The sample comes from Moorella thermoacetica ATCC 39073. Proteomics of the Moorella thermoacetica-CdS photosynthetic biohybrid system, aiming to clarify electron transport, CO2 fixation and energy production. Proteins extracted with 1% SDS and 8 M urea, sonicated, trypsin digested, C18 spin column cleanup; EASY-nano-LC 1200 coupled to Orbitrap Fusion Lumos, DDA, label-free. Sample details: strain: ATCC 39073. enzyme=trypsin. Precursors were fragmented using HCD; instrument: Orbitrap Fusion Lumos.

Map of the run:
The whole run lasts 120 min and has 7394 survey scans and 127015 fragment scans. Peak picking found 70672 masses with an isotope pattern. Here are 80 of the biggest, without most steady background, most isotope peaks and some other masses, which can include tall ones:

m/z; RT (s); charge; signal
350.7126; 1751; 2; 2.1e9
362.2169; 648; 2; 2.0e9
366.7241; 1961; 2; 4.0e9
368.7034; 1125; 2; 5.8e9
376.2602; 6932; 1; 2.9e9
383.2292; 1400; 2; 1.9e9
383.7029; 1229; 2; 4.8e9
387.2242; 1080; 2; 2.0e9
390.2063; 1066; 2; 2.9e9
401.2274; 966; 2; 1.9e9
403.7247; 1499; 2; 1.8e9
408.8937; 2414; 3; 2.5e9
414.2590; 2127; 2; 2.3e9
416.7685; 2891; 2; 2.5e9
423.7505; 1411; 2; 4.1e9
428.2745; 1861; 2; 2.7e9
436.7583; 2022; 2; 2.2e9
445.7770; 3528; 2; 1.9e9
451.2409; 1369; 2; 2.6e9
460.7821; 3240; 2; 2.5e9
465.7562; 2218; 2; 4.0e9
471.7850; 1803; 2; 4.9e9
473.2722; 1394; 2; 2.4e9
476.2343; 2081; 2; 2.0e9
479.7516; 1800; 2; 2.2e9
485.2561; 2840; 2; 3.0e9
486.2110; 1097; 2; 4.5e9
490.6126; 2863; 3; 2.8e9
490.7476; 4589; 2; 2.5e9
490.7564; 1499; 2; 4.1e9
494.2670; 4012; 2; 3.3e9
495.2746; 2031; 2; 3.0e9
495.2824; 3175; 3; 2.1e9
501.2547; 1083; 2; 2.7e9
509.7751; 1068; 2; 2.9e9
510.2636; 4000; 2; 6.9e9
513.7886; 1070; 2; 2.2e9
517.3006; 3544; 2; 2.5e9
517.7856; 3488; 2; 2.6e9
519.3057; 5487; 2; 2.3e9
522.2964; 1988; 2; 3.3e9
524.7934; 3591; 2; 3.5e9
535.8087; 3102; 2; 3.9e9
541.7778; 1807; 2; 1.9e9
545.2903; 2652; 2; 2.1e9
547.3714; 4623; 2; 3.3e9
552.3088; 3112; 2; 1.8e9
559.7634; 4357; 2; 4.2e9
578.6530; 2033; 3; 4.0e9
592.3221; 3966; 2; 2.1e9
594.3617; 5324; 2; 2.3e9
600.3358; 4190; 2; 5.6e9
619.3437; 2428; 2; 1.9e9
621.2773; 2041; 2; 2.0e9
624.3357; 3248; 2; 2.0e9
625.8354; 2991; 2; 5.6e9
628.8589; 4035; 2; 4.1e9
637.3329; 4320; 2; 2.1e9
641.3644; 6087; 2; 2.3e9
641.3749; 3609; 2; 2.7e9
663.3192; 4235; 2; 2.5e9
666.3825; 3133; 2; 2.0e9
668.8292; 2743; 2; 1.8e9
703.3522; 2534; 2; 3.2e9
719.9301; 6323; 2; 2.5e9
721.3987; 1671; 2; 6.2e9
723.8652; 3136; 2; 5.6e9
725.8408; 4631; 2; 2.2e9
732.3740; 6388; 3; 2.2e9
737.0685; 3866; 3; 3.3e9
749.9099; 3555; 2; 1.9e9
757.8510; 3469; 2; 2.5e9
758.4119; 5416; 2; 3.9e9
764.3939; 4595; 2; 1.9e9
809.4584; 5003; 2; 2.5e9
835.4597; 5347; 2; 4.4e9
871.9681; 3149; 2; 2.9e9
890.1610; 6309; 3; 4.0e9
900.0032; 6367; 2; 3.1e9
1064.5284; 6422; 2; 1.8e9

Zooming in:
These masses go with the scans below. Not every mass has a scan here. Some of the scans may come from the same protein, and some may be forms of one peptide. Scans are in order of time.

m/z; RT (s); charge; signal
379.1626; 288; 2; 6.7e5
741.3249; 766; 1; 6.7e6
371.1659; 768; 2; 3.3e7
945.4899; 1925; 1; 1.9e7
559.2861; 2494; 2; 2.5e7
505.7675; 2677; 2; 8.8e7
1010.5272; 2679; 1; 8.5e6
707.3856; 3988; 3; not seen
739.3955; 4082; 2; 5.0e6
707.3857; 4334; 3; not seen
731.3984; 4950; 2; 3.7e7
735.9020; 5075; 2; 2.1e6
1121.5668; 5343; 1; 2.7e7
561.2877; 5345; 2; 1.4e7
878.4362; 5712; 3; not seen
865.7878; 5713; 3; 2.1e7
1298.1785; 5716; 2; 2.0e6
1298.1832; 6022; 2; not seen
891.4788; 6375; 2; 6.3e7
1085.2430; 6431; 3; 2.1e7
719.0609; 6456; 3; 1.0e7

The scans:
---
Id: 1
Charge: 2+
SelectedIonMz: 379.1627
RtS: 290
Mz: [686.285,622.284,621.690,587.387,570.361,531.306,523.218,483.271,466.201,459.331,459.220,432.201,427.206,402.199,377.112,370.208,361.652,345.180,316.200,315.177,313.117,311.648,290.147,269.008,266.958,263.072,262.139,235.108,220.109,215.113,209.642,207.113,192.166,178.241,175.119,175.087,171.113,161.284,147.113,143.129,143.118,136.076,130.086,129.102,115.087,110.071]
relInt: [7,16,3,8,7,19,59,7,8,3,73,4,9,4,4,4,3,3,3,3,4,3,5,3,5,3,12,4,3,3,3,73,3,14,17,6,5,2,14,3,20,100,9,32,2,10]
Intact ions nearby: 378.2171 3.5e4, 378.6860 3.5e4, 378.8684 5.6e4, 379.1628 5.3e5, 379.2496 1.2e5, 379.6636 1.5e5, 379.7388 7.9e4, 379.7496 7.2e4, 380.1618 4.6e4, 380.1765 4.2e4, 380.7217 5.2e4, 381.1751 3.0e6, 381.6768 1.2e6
Labelled peaks:
- 147.113: y1
- 262.139: y2
- 466.201: y4
- 523.218: y5
- 686.285: y6
- 235.108: b2
- 129.102: y1-H2O
- 130.086: y1-NH3
- 402.199: y4-CH4SO
- 459.220: y5-CH4SO
- 622.284: y6-CH4SO
- 207.113: a2
- 263.072: internal M(+15.99)D
- 377.112: internal GGM(+15.99)D
- 136.076: imm. Y
Hits: {"AYGGM(+15.99)DK": "85%"}

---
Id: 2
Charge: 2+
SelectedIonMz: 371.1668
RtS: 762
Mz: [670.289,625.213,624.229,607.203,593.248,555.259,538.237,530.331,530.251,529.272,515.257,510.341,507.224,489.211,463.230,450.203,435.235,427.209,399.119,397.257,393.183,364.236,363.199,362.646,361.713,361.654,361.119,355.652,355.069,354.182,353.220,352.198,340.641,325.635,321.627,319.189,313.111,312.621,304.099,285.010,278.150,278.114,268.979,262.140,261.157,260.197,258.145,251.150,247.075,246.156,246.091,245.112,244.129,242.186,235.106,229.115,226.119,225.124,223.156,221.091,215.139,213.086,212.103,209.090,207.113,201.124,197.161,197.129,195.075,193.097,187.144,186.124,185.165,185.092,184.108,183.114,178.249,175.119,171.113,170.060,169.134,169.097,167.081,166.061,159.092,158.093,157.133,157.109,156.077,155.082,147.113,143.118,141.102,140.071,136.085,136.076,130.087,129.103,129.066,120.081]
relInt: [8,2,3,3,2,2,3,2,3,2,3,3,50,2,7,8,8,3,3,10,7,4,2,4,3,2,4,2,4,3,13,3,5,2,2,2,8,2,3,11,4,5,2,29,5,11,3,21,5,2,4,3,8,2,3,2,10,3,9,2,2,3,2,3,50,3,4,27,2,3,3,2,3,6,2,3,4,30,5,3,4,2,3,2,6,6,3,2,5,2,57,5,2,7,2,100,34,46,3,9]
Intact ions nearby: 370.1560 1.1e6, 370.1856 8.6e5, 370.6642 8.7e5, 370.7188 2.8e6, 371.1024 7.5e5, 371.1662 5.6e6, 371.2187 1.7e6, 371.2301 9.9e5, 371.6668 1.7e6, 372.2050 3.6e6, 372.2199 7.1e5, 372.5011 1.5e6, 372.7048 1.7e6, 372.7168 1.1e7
Against scan 1, the neutral mass is about 15.99 Da lighter. The peaks in common include scan 1's b2, y1 and y2. Shifted by that mass: scan 1's y4 to 450.203, y5 to 507.224, y6 to 670.289.
Labelled peaks:
- 147.113: y1
- 262.140: y2
- 393.183: y3
- 450.203: y4
- 507.224: y5
- 670.289: y6
- 235.106: b2
- 129.103: y1-H2O
- 130.087: y1-NH3
- 244.129: y2-H2O
- 245.112: y2-NH3
- 489.211: y5-H2O
- 207.113: a2
- 193.097: internal YG-CO
- 221.091: internal YG
- 246.091: internal GGM
- 247.075: internal MD
- 278.114: internal YGG
- 304.099: internal GMD
- 361.119: internal GGMD
- 136.076: imm. Y
Hits: {"AYGGMDK": "95%"}

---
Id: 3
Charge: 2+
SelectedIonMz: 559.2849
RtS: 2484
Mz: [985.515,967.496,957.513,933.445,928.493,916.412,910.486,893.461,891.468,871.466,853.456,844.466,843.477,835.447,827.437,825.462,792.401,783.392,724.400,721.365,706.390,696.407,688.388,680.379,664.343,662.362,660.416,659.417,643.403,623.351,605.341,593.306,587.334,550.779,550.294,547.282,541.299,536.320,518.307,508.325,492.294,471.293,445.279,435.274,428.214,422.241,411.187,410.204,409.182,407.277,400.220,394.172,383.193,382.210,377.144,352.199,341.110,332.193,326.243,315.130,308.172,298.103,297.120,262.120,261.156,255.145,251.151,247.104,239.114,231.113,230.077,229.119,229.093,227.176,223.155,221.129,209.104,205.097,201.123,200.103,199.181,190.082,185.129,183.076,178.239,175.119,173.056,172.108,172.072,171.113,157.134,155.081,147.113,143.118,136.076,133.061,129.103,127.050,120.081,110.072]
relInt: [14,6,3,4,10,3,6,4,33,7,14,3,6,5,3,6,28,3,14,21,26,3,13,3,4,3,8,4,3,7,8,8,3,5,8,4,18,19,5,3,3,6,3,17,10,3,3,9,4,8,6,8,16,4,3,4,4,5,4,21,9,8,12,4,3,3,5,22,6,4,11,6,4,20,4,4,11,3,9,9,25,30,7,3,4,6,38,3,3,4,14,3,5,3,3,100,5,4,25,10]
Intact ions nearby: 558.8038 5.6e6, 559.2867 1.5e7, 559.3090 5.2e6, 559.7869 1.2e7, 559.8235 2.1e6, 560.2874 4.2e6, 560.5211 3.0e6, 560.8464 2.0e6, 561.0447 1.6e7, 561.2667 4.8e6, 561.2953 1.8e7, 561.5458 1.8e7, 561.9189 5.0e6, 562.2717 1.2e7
Labelled peaks:
- 133.061: y1
- 190.082: y2
- 247.104: y3
- 394.172: y4
- 933.445: y9
- 185.129: b2
- 435.274: b4
- 536.320: b5
- 623.351: b6
- 724.400: b7
- 871.466: b8
- 928.493: b9
- 985.515: b10
- 172.072: y2-H2O
- 173.056: y2-NH3
- 229.093: y3-H2O
- 230.077: y3-NH3
- 377.144: y4-NH3
- 916.412: y9-NH3
- 518.307: b5-H2O
- 605.341: b6-H2O
- 706.390: b7-H2O
- 853.456: b8-H2O
- 910.486: b9-H2O
- 967.496: b10-H2O
- 157.134: a2
- 407.277: a4
- 508.325: a5
- 696.407: a7
- 843.477: a8
- 957.513: a10
- 199.181: internal LL-CO
- 205.097: internal FG
- 223.155: internal LH-CO
- 227.176: internal LL
- 239.114: internal HT
- 251.151: internal LH
- 262.120: internal FGG
- 352.199: internal LHT
- 110.072: imm. H
- 120.081: imm. F
Hits: {"ALLHTSTFGGN": "99%"}

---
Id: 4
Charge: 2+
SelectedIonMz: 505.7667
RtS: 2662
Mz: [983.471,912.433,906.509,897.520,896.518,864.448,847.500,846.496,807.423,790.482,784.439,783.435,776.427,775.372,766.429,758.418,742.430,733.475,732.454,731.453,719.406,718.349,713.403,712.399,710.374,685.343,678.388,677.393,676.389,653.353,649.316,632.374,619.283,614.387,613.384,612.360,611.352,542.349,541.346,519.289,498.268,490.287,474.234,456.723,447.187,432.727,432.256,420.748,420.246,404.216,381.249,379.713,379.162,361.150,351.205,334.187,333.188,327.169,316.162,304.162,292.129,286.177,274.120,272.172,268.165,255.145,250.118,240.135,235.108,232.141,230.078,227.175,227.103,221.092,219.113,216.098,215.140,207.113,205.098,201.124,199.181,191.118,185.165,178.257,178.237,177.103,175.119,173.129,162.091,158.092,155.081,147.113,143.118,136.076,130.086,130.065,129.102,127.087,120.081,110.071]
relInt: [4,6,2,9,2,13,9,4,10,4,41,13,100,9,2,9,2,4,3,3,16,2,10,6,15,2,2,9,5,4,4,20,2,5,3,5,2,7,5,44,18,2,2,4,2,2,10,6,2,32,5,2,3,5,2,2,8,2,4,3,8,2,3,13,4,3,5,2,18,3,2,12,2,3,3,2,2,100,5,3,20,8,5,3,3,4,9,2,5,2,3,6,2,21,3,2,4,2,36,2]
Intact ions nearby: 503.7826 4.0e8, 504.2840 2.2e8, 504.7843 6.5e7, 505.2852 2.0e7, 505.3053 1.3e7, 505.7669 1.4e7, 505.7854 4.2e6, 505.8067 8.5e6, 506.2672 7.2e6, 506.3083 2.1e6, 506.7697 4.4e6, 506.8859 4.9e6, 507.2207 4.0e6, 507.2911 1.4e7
Labelled peaks:
- 175.119: y1
- 232.141: y2
- 333.188: y3
- 432.256: y4
- 519.289: y5
- 632.374: y6
- 719.406: y7
- 776.427: y8
- 235.108: b2
- 292.129: b3
- 379.162: b4
- 158.092: y1-NH3
- 316.162: y3-NH3
- 351.205: y7-H2O(2+)
- 758.418: y8-H2O
- 379.713: y8-H2O(2+)
- 274.120: b3-H2O
- 361.150: b4-H2O
- 474.234: b5-H2O
- 207.113: a2
- 173.129: internal SL-CO
- 177.103: internal FG-CO
- 201.124: internal SL
- 205.098: internal FG
- 120.081: imm. F
Hits: {"SFGSLSVTGR": "99%"}
Probably co-isolated: ILATIPEPR, 2+, precursor 505.31. Ions: b2 227.175, y2 272.172, y4 498.268, y5 611.352, y6 712.399, y7 783.435, y8 896.518

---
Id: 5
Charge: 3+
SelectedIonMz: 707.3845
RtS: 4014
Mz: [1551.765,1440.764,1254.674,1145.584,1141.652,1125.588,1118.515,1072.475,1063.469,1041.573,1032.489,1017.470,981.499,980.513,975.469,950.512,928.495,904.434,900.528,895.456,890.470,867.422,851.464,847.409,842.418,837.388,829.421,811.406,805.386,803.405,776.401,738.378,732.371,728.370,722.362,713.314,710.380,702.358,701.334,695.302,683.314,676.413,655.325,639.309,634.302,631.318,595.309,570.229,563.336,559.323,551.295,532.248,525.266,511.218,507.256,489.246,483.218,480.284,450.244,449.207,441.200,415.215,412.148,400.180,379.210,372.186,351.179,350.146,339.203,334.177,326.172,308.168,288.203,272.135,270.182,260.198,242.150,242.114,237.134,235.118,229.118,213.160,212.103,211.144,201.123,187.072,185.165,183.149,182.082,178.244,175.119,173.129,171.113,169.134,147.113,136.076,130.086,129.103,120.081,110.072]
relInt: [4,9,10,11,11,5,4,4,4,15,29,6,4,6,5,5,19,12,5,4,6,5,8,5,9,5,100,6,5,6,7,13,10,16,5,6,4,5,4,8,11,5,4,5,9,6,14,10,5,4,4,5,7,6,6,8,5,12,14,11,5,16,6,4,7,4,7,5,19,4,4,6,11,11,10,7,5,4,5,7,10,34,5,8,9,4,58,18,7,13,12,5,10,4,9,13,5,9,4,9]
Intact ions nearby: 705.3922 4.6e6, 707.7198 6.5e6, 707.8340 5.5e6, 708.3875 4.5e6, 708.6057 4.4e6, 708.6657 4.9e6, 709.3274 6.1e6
Labelled peaks:
- 147.113: y1
- 260.198: y2
- 480.284: y4
- 595.309: y5
- 732.371: y6
- 829.421: y7
- 415.215: y7(2+)
- 928.495: y8
- 1041.573: y9
- 1254.674: y12
- 1440.764: y14
- 213.160: b2
- 980.513: b10
- 129.103: y1-H2O
- 130.086: y1-NH3
- 811.406: y7-H2O
- 1551.765: y15-NH3
- 776.401: y15-NH3(2+)
- 185.165: a2
- 270.182: internal GVI
- 326.172: internal VEP
- 334.177: internal GYL
- 339.203: internal PIQ
- 350.146: internal PHD
- 449.207: internal DGYL
- 525.266: internal PIQGE
- 570.229: internal PHDGY
- 683.314: internal PHDGYL
- 110.072: imm. H
- 136.076: imm. Y
Hits: {"IVEPIQGEGGVIVPHDGYLK": "99%"}

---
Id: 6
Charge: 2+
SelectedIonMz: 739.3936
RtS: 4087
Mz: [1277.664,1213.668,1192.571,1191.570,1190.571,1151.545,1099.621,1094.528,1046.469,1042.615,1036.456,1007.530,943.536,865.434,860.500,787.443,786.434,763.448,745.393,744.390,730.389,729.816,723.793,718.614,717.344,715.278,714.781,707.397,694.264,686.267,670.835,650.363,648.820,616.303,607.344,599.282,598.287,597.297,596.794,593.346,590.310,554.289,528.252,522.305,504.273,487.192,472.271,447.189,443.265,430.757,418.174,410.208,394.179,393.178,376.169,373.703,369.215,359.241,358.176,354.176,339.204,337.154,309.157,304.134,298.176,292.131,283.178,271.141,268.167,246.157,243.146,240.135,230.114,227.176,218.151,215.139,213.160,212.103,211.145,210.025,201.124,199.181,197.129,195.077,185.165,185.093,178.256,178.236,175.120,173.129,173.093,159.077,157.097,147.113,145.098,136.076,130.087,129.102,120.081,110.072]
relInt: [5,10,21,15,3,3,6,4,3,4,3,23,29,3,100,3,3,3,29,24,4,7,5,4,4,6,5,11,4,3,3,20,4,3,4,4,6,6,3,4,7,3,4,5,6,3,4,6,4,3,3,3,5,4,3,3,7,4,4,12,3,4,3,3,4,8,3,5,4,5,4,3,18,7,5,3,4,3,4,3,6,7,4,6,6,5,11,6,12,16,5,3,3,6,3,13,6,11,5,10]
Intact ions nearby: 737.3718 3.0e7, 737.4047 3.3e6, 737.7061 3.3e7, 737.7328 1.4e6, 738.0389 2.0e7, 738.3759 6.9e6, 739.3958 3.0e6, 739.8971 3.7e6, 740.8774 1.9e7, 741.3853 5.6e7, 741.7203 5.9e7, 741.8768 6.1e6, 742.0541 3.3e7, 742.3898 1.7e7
Labelled peaks:
- 175.120: y1
- 246.157: y2
- 359.241: y3
- 522.305: y4
- 593.346: y5
- 650.363: y6
- 763.448: y7
- 860.500: y8
- 430.757: y8(2+)
- 1007.530: y9
- 504.273: y9(2+)
- 1277.664: y13
- 201.124: b2
- 943.536: y9-CH4SO
- 472.271: y9-CH4SO(2+)
- 1042.615: y10-CH4SO
- 1213.668: y13-CH4SO
- 240.135: b3-H2O
- 354.176: b5-H2O
- 173.129: a2
- 707.397: p-CH4SO(2+)
- 730.389: p-H2O(2+)
- 268.167: internal PIG
- 271.141: internal GGGV
- 292.131: internal GAY
- 304.134: internal GVM(+15.99)
- 339.204: internal PIGA
- 136.076: imm. Y
Hits: {"SLGGGVM(+15.99)PIGAYIAR": "99%"}

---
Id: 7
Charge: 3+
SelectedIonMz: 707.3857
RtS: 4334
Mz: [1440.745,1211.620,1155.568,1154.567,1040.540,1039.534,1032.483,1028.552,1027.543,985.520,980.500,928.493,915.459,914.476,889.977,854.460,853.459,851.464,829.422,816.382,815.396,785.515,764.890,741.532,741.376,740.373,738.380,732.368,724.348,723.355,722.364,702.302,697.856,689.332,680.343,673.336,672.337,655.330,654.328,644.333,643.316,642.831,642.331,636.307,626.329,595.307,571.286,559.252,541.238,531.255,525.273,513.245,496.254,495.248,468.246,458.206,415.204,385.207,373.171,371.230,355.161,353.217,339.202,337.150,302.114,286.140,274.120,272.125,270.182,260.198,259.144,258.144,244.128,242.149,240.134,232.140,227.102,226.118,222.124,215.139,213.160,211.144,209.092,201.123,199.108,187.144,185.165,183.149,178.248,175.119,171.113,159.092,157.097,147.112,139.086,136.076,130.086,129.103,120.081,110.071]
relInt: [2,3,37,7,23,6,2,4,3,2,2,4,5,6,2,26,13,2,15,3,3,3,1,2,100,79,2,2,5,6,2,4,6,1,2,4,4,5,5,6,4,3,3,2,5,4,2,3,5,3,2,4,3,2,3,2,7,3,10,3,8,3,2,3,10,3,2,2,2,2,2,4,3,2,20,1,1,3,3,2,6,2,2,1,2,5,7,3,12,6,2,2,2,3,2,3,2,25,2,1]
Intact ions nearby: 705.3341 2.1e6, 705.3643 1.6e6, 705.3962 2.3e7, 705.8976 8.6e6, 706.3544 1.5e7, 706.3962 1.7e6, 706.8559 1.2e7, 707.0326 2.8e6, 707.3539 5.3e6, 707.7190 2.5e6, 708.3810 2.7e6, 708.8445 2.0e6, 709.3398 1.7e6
The same precursor as scan 5, but 5 min later. The peaks in common include that scan's b10, y1, y2, y5, y6, y7, y8 and y14.
Labelled peaks:
- 147.112: y1
- 260.198: y2
- 595.307: y5
- 732.368: y6
- 829.422: y7
- 928.493: y8
- 1440.745: y14
- 889.977: y17(2+)
- 213.160: b2
- 980.500: b10
- 129.103: y1-H2O
- 130.086: y1-NH3
- 185.165: a2
- 110.071: imm. H
- 136.076: imm. Y
Hits: {"IVEPIQGEGGVIVPHDGYLK": "90%"}

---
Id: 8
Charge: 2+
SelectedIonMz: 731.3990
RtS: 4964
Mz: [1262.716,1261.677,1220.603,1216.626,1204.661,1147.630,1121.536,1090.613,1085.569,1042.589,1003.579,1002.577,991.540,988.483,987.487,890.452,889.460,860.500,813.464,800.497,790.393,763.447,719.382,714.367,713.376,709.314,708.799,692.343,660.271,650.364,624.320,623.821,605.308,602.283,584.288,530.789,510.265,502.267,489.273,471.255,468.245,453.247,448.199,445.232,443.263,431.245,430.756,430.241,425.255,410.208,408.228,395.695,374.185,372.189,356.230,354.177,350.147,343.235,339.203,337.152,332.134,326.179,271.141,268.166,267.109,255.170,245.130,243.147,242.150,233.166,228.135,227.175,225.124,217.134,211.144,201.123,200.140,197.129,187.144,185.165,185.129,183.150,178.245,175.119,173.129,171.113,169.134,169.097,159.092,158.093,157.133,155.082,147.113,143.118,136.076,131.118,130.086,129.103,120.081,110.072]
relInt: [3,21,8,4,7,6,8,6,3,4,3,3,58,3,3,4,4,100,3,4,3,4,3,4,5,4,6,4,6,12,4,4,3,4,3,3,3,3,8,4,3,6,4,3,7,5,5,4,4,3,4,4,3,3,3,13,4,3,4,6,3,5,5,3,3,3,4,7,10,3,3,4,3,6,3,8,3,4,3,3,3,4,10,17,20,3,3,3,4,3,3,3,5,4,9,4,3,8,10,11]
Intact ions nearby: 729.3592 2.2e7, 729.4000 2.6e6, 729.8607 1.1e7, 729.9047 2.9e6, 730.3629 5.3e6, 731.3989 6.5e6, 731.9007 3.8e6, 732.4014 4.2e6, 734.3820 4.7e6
Against scan 6, the neutral mass is about 15.99 Da lighter. Recurring here: scan 6's b2, y1, y6, y7, y8 and y8(2+). Moved by the same mass: that scan's y9 to 991.540, y13 to 1261.677.
Labelled peaks:
- 175.119: y1
- 650.364: y6
- 763.447: y7
- 860.500: y8
- 430.756: y8(2+)
- 991.540: y9
- 1090.613: y10
- 1147.630: y11
- 1204.661: y12
- 1261.677: y13
- 201.123: b2
- 372.189: b5
- 471.255: b6
- 1216.626: b13
- 158.093: y1-NH3
- 354.177: b5-H2O
- 453.247: b6-H2O
- 584.288: b7-H2O
- 173.129: a2
- 443.263: a6
- 143.118: internal LG-CO
- 157.133: internal IA-CO
- 171.113: internal LG
- 183.150: internal PI-CO
- 185.129: internal IA
- 211.144: internal PI
- 228.135: internal LGG
- 242.150: internal IGA
- 268.166: internal PIG
- 271.141: internal GGGV
- 339.203: internal PIGA
- 502.267: internal PIGAY
- 136.076: imm. Y
Hits: {"SLGGGVMPIGAYIAR": "99%"}

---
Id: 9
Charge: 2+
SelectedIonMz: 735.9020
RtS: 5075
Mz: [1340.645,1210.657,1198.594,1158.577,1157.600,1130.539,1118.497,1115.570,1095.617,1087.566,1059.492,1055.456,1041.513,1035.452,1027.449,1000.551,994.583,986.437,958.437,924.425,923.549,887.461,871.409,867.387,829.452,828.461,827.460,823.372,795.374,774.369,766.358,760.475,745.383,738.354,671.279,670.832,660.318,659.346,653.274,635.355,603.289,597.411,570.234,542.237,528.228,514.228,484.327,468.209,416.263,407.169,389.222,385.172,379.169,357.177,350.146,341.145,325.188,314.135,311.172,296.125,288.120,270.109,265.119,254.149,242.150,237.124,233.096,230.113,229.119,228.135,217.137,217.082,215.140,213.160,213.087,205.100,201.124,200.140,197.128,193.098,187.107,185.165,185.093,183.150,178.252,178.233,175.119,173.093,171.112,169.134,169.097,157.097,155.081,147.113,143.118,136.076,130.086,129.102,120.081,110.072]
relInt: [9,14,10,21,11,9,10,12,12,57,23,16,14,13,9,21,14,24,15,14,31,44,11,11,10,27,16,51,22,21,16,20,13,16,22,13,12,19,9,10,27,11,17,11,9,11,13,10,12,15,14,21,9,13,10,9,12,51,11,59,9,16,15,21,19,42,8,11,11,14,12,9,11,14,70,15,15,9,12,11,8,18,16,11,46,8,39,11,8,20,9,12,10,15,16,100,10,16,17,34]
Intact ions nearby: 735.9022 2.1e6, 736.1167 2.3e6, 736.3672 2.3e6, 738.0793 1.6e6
Labelled peaks:
- 175.119: y1
- 416.263: y4
- 659.346: y6
- 774.369: y7
- 887.461: y8
- 1000.551: y9
- 1087.566: y10
- 1198.594: y11-NH3
Hits: {"AALQSILDQDLAGR": "90%"}

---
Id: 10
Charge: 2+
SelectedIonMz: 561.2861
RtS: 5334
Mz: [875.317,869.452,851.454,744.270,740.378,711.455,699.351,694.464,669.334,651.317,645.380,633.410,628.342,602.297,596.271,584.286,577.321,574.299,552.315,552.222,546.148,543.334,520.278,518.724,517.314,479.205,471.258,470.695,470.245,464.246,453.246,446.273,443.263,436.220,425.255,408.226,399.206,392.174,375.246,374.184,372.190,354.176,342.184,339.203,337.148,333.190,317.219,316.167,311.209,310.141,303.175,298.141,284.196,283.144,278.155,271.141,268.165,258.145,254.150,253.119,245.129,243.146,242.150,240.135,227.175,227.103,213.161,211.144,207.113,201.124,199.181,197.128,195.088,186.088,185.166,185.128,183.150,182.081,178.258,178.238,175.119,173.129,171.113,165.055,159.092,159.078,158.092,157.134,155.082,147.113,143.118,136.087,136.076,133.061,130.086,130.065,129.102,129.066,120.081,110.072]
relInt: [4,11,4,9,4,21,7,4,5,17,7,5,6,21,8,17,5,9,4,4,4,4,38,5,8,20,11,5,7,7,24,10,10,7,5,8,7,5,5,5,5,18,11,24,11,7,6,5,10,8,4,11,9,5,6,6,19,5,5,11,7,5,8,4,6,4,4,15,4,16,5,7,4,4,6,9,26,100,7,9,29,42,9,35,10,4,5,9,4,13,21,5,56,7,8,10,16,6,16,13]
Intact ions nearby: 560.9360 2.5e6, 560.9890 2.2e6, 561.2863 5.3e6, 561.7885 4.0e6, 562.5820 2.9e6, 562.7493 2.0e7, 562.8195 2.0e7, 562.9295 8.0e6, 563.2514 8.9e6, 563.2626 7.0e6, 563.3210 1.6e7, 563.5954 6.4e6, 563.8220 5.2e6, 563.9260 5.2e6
Relative to scan 8, this peptide measures about 340.23 Da lighter. The peaks in common include scan 8's b2, b5 and b6. Shifted by that mass: that scan's y6 to 310.141 (y3 here), y8 to 520.278 (y5 here), y9 to 651.317 (y6 here).
Labelled peaks:
- 182.081: y1
- 253.119: y2
- 310.141: y3
- 520.278: y5
- 651.317: y6
- 201.124: b2
- 258.145: b3
- 372.190: b5
- 471.258: b6
- 602.297: b7
- 699.351: b8
- 869.452: b10
- 240.135: b3-H2O
- 354.176: b5-H2O
- 453.246: b6-H2O
- 584.286: b7-H2O
- 851.454: b10-H2O
- 173.129: a2
- 443.263: a6
- 242.150: internal IGA
- 268.165: internal PIG
- 271.141: internal GGGV
- 339.203: internal PIGA
- 342.184: internal MPI
- 399.206: internal MPIG
- 136.076: imm. Y
Hits: {"SLGGGVMPIGAY": "99%"}

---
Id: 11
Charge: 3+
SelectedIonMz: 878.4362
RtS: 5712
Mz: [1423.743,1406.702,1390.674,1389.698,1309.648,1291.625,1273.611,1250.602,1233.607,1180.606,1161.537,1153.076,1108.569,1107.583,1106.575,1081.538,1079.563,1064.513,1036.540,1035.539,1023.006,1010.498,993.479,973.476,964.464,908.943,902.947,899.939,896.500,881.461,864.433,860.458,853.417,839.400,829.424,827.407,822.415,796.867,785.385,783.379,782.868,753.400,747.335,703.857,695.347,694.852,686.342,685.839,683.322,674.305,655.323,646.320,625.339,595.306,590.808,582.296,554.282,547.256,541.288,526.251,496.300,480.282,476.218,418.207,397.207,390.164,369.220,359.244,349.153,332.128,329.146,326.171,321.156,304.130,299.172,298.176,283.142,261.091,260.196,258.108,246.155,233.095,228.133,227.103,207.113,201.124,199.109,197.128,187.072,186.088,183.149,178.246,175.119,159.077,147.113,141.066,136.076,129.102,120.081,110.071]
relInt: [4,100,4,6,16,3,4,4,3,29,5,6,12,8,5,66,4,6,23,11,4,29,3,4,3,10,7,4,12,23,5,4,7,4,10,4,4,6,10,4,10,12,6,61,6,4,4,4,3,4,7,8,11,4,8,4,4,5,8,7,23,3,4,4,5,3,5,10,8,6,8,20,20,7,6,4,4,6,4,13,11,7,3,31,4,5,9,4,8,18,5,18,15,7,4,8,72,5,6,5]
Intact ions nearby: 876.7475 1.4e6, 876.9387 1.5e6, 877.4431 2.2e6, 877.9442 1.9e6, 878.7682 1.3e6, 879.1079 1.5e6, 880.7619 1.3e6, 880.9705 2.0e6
Compared with scan 7, this peptide measures about 513.15 Da heavier. Shared peaks include scan 7's y1, y2, y5 and y7.
Labelled peaks:
- 147.113: y1
- 260.196: y2
- 480.282: y4
- 595.306: y5
- 829.424: y7
- 908.943: y17(2+)
- 973.476: y18(2+)
- 1023.006: y19(2+)
- 1079.563: y20(2+)
- 1153.076: y21(2+)
- 187.072: b2
- 258.108: b3
- 329.146: b4
- 476.218: b5
- 129.102: y1-H2O
- 899.939: y17-H2O(2+)
- 964.464: y18-H2O(2+)
- 159.077: a2
- 110.071: imm. H
- 120.081: imm. F
- 136.076: imm. Y
Hits: {"DAAAFIVEPIQGEGGVIVPHDGYLK with a calcium ion in place of two protons (+37.947 Da); the site is not settled": "75%"}

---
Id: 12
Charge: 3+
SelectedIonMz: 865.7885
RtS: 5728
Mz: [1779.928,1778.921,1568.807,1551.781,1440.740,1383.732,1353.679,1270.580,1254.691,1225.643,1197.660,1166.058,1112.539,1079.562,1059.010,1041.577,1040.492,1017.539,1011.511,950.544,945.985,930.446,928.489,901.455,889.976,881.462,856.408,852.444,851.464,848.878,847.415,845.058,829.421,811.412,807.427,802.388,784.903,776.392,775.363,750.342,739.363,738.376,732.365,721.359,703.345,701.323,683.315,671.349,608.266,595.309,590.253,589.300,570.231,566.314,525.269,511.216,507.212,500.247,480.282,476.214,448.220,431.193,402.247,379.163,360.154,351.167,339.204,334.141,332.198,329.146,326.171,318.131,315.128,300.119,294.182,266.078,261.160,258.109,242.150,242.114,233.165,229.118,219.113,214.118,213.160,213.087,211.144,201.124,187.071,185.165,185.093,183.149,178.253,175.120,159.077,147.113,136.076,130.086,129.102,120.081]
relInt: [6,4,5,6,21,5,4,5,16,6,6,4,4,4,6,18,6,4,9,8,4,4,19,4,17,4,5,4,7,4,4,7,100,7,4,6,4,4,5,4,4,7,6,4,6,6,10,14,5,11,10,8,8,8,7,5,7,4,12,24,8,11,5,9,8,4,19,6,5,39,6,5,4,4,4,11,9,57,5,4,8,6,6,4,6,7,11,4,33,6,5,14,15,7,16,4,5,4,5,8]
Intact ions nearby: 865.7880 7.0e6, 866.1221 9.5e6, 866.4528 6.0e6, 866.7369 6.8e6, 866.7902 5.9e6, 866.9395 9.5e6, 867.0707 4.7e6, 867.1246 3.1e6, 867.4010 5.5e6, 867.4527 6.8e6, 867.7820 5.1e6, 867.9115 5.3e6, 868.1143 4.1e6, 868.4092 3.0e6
Against scan 7, the neutral mass is about 475.21 Da heavier. The peaks in common include that scan's y1, y5, y6, y7, y8, y14 and y17(2+).
Labelled peaks:
- 147.113: y1
- 480.282: y4
- 595.309: y5
- 732.365: y6
- 829.421: y7
- 928.489: y8
- 1041.577: y9
- 1197.660: y11
- 1254.691: y12
- 1383.732: y13
- 1440.740: y14
- 1568.807: y15
- 784.903: y15(2+)
- 889.976: y17(2+)
- 187.071: b2
- 258.109: b3
- 329.146: b4
- 476.214: b5
- 589.300: b6
- 129.102: y1-H2O
- 130.086: y1-NH3
- 811.412: y7-H2O
- 1551.781: y15-NH3
- 776.392: y15-NH3(2+)
- 881.462: y17-NH3(2+)
- 945.985: y18-NH3(2+)
- 159.077: a2
- 448.220: a5
- 183.149: internal PI-CO
- 185.165: internal IV-CO
- 201.124: internal VE-CO
- 211.144: internal PI
- 213.160: internal IV
- 214.118: internal AAA
- 219.113: internal AF
- 229.118: internal VE
- 233.165: internal FI-CO
- 242.150: internal IQ
- 261.160: internal FI
- 315.128: internal QGE
- 326.171: internal VEP
- 332.198: internal AFI
- 339.204: internal PIQ
- 525.269: internal PIQGE
- 570.231: internal PHDGY
- 683.315: internal PHDGYL
- 120.081: imm. F
- 136.076: imm. Y
Hits: {"DAAAFIVEPIQGEGGVIVPHDGYLK": "99%"}

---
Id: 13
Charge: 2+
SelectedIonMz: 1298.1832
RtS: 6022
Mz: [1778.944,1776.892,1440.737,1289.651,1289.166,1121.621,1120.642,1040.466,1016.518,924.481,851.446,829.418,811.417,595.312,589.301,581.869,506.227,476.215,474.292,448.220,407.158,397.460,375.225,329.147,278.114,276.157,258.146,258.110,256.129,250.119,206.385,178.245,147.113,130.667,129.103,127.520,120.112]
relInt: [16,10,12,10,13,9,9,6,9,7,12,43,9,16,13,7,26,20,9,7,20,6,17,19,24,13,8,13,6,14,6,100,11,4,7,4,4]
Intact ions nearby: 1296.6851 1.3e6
Same neutral mass as scan 12, at another charge, but 5 min later. Recurring here: scan 12's b3, b4, b5, b6, y1, y5, y7 and y14.
Labelled peaks:
- 147.113: y1
- 595.312: y5
- 829.418: y7
- 1440.737: y14
- 1778.944: y17
- 258.110: b3
- 329.147: b4
- 476.215: b5
- 589.301: b6
- 129.103: y1-H2O
- 811.417: y7-H2O
- 448.220: a5
- 1289.166: p-H2O(2+)
- 1289.651: p-NH3(2+)
Hits: {"DAAAFIVEPIQGEGGVIVPHDGYLK": "90%"}

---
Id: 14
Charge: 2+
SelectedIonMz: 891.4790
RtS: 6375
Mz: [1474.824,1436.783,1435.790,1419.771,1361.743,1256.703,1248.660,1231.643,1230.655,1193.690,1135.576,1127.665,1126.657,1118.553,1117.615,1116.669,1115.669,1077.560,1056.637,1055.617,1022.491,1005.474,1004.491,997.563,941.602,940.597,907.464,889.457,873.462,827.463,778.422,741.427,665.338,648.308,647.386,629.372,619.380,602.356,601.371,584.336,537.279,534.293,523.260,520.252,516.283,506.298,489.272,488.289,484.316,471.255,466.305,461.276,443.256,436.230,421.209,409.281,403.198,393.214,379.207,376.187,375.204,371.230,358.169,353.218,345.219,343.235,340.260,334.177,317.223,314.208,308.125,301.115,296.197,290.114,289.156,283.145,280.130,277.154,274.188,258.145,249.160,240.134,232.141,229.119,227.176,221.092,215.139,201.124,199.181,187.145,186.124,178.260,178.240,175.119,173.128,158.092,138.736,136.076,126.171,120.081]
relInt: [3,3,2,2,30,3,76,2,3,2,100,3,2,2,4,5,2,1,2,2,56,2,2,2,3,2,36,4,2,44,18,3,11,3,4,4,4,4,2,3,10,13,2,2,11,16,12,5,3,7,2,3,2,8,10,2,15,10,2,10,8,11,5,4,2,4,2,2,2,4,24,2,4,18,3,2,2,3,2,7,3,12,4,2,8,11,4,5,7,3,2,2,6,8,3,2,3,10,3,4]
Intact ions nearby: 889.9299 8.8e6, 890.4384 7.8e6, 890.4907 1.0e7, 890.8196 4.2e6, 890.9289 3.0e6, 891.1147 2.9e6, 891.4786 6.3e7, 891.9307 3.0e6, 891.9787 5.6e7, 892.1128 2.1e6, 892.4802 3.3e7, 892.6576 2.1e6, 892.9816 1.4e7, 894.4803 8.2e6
Labelled peaks:
- 175.119: y1
- 232.141: y2
- 379.207: y3
- 436.230: y4
- 537.279: y5
- 665.338: y6
- 778.422: y7
- 907.464: y8
- 1022.491: y9
- 1135.576: y10
- 1248.660: y11
- 1361.743: y12
- 1474.824: y13
- 221.092: b2
- 308.125: b3
- 421.209: b4
- 534.293: b5
- 1117.615: b10
- 158.092: y1-NH3
- 520.252: y5-NH3
- 648.308: y6-NH3
- 889.457: y8-H2O
- 1005.474: y9-NH3
- 1118.553: y10-NH3
- 1230.655: y11-H2O
- 1231.643: y11-NH3
- 290.114: b3-H2O
- 403.198: b4-H2O
- 516.283: b5-H2O
- 629.372: b6-H2O
- 280.130: a3
- 393.214: a4
- 506.298: a5
- 173.128: internal SL-CO
- 199.181: internal LL-CO
- 201.124: internal SL
- 227.176: internal LL
- 229.119: internal ID
- 240.134: internal GSL-H2O
- 258.145: internal GSL
- 296.197: internal SLL-H2O
- 314.208: internal SLL
- 340.260: internal LLI
- 371.230: internal GSLL
- 120.081: imm. F
- 136.076: imm. Y
Hits: {"YGSLLIIDEIQTGFGR": "50%", "YGSLLILDEIQTGFGR": "50%"}
Leucine and isoleucine cannot be told apart here.

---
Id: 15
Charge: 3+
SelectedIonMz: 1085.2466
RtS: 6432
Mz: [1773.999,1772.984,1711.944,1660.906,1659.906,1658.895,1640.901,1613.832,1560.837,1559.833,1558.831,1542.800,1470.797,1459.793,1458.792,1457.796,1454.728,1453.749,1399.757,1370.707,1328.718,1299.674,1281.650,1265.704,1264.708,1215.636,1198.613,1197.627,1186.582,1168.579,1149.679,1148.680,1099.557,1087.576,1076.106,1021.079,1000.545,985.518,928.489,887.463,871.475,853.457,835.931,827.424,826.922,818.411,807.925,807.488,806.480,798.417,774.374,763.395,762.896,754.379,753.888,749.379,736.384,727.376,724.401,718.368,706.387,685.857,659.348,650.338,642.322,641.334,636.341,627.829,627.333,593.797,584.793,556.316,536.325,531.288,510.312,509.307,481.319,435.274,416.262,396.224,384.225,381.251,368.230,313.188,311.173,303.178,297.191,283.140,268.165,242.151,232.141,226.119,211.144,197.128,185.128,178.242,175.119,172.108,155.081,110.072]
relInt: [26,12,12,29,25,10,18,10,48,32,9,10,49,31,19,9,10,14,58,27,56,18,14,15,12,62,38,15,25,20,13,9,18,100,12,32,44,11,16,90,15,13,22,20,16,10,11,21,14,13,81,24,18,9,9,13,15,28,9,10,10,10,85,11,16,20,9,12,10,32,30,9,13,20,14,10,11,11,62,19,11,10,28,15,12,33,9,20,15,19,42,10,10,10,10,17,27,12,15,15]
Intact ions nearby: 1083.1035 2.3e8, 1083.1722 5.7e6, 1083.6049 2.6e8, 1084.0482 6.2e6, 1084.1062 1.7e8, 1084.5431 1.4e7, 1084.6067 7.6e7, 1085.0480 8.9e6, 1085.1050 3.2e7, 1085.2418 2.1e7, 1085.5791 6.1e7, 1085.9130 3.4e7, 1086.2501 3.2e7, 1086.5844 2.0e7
Against scan 9, this peptide measures about 1782.93 Da heavier. The peaks in common include that scan's y1, y4, y6, y7, y8, y9 and y10.
Labelled peaks:
- 175.119: y1
- 232.141: y2
- 303.178: y3
- 416.262: y4
- 531.288: y5
- 659.348: y6
- 774.374: y7
- 887.463: y8
- 1000.545: y9
- 1087.576: y10
- 1215.636: y11
- 1328.718: y12
- 1399.757: y13
- 1470.797: y14
- 1640.901: y16
- 1711.944: y17
- 185.128: b2
- 435.274: b4
- 536.325: b5
- 724.401: b7
- 871.475: b8
- 928.489: b9
- 985.518: b10
- 1099.557: b11
- 1186.582: b12
- 593.797: b12(2+)
- 1299.674: b13
- 650.338: b13(2+)
- 1370.707: b14
- 685.857: b14(2+)
- 736.384: b15(2+)
- 1542.800: b16
- 1613.832: b17
- 835.931: b18(2+)
- 641.334: y6-H2O
- 642.322: y6-NH3
- 1197.627: y11-H2O
- 1198.613: y11-NH3
- 706.387: b7-H2O
- 853.457: b8-H2O
- 1168.579: b12-H2O
- 584.793: b12-H2O(2+)
- 1281.650: b13-H2O
- 1453.749: b15-H2O
- 1454.728: b15-NH3
- 727.376: b15-H2O(2+)
- 762.896: b16-H2O(2+)
- 763.395: b16-NH3(2+)
- 798.417: b17-H2O(2+)
- 826.922: b18-H2O(2+)
- 827.424: b18-NH3(2+)
- 242.151: internal LQ
- 313.188: internal ALQ
- 384.225: internal AALQ
- 110.072: imm. H
Hits: {"ALLHTSTFGGNSLATAAGLAALQSILDQDLAGR": "99%"}

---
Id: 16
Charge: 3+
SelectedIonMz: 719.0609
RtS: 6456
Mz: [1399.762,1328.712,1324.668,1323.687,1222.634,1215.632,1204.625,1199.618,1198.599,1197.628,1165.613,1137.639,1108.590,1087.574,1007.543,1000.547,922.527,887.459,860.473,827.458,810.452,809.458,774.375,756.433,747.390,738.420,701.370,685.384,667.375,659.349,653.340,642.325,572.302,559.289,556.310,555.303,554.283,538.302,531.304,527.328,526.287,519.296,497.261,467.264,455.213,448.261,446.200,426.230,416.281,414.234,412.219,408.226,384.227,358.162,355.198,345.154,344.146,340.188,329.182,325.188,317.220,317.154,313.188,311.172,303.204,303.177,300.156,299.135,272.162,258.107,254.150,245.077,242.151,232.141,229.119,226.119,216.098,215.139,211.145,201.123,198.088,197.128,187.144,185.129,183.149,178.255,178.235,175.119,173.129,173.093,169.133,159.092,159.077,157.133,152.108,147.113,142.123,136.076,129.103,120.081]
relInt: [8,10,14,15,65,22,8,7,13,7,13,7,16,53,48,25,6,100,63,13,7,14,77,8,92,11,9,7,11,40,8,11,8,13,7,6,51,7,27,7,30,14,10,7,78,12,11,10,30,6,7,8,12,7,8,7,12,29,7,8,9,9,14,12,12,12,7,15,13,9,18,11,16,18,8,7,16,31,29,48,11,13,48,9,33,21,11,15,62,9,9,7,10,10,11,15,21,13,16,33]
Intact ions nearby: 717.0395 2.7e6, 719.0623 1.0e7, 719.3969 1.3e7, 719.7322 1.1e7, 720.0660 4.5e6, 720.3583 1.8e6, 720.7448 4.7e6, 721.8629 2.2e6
Against scan 9, the neutral mass is about 684.37 Da heavier. Recurring here: scan 9's y1, y6, y7, y8, y9 and y10.
Labelled peaks:
- 175.119: y1
- 232.141: y2
- 303.177: y3
- 659.349: y6
- 774.375: y7
- 887.459: y8
- 1000.547: y9
- 1087.574: y10
- 1215.632: y11
- 1328.712: y12
- 1399.762: y13
- 201.123: b2
- 272.162: b3
- 572.302: b7
- 685.384: b8
- 756.433: b9
- 827.458: b10
- 642.325: y6-NH3
- 1197.628: y11-H2O
- 1198.599: y11-NH3
- 254.150: b3-H2O
- 355.198: b4-H2O
- 426.230: b5-H2O
- 554.283: b7-H2O
- 667.375: b8-H2O
- 738.420: b9-H2O
- 809.458: b10-H2O
- 922.527: b11-H2O
- 1137.639: b13-H2O
- 173.129: a2
- 242.151: internal AGL
- 300.156: internal DLA
- 311.172: internal LQS-H2O
- 313.188: internal ALQ
- 329.182: internal LQS
- 384.227: internal AALQ
Hits: {"SLATAAGLAALQSILDQDLAGR": "99%"}

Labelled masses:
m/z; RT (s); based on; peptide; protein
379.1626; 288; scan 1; AYGGM(+15.99)DK; Aminotransferase (Q2RHK3)
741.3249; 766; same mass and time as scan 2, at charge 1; AYGGMDK; Aminotransferase (Q2RHK3)
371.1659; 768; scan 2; AYGGMDK; Aminotransferase (Q2RHK3)
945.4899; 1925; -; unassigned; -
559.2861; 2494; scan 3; ALLHTSTFGGN; Aminotransferase (Q2RHK3)
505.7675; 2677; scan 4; SFGSLSVTGR; Aminotransferase (Q2RHK3)
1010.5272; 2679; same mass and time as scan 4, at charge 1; SFGSLSVTGR; Aminotransferase (Q2RHK3)
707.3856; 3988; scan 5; IVEPIQGEGGVIVPHDGYLK; Aminotransferase (Q2RHK3)
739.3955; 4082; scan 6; SLGGGVM(+15.99)PIGAYIAR; Aminotransferase (Q2RHK3)
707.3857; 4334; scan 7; IVEPIQGEGGVIVPHDGYLK; Aminotransferase (Q2RHK3)
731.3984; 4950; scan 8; SLGGGVMPIGAYIAR; Aminotransferase (Q2RHK3)
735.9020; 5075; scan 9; AALQSILDQDLAGR; Aminotransferase (Q2RHK3)
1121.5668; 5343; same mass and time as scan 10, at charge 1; SLGGGVMPIGAY; Aminotransferase (Q2RHK3)
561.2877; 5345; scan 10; SLGGGVMPIGAY; Aminotransferase (Q2RHK3)
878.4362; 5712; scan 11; DAAAFIVEPIQGEGGVIVPHDGYLK plus a calcium ion in place of two protons (+37.947 Da), site not determined (uncertain); Aminotransferase (Q2RHK3), if the peptide is right
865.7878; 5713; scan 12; DAAAFIVEPIQGEGGVIVPHDGYLK; Aminotransferase (Q2RHK3)
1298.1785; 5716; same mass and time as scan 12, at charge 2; DAAAFIVEPIQGEGGVIVPHDGYLK; Aminotransferase (Q2RHK3)
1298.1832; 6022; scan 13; DAAAFIVEPIQGEGGVIVPHDGYLK; Aminotransferase (Q2RHK3)
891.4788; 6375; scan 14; YGSLLIIDEIQTGFGR (I or L uncertain); Aminotransferase (Q2RHK3)
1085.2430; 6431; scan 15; ALLHTSTFGGNSLATAAGLAALQSILDQDLAGR; Aminotransferase (Q2RHK3)
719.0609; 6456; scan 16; SLATAAGLAALQSILDQDLAGR; Aminotransferase (Q2RHK3)

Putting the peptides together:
- Scans 1, 2, 3, 4, 5, 6, 7, 8, 9, 10, 12, 13, 14, 15 and 16: 11 peptides of Aminotransferase (Moth_1785, Q2RHK3). These scans cover residues 157-166, 199-223, 232-247, 269-283 and 290-329 of its 463 residues. Scan 11 may belong here too.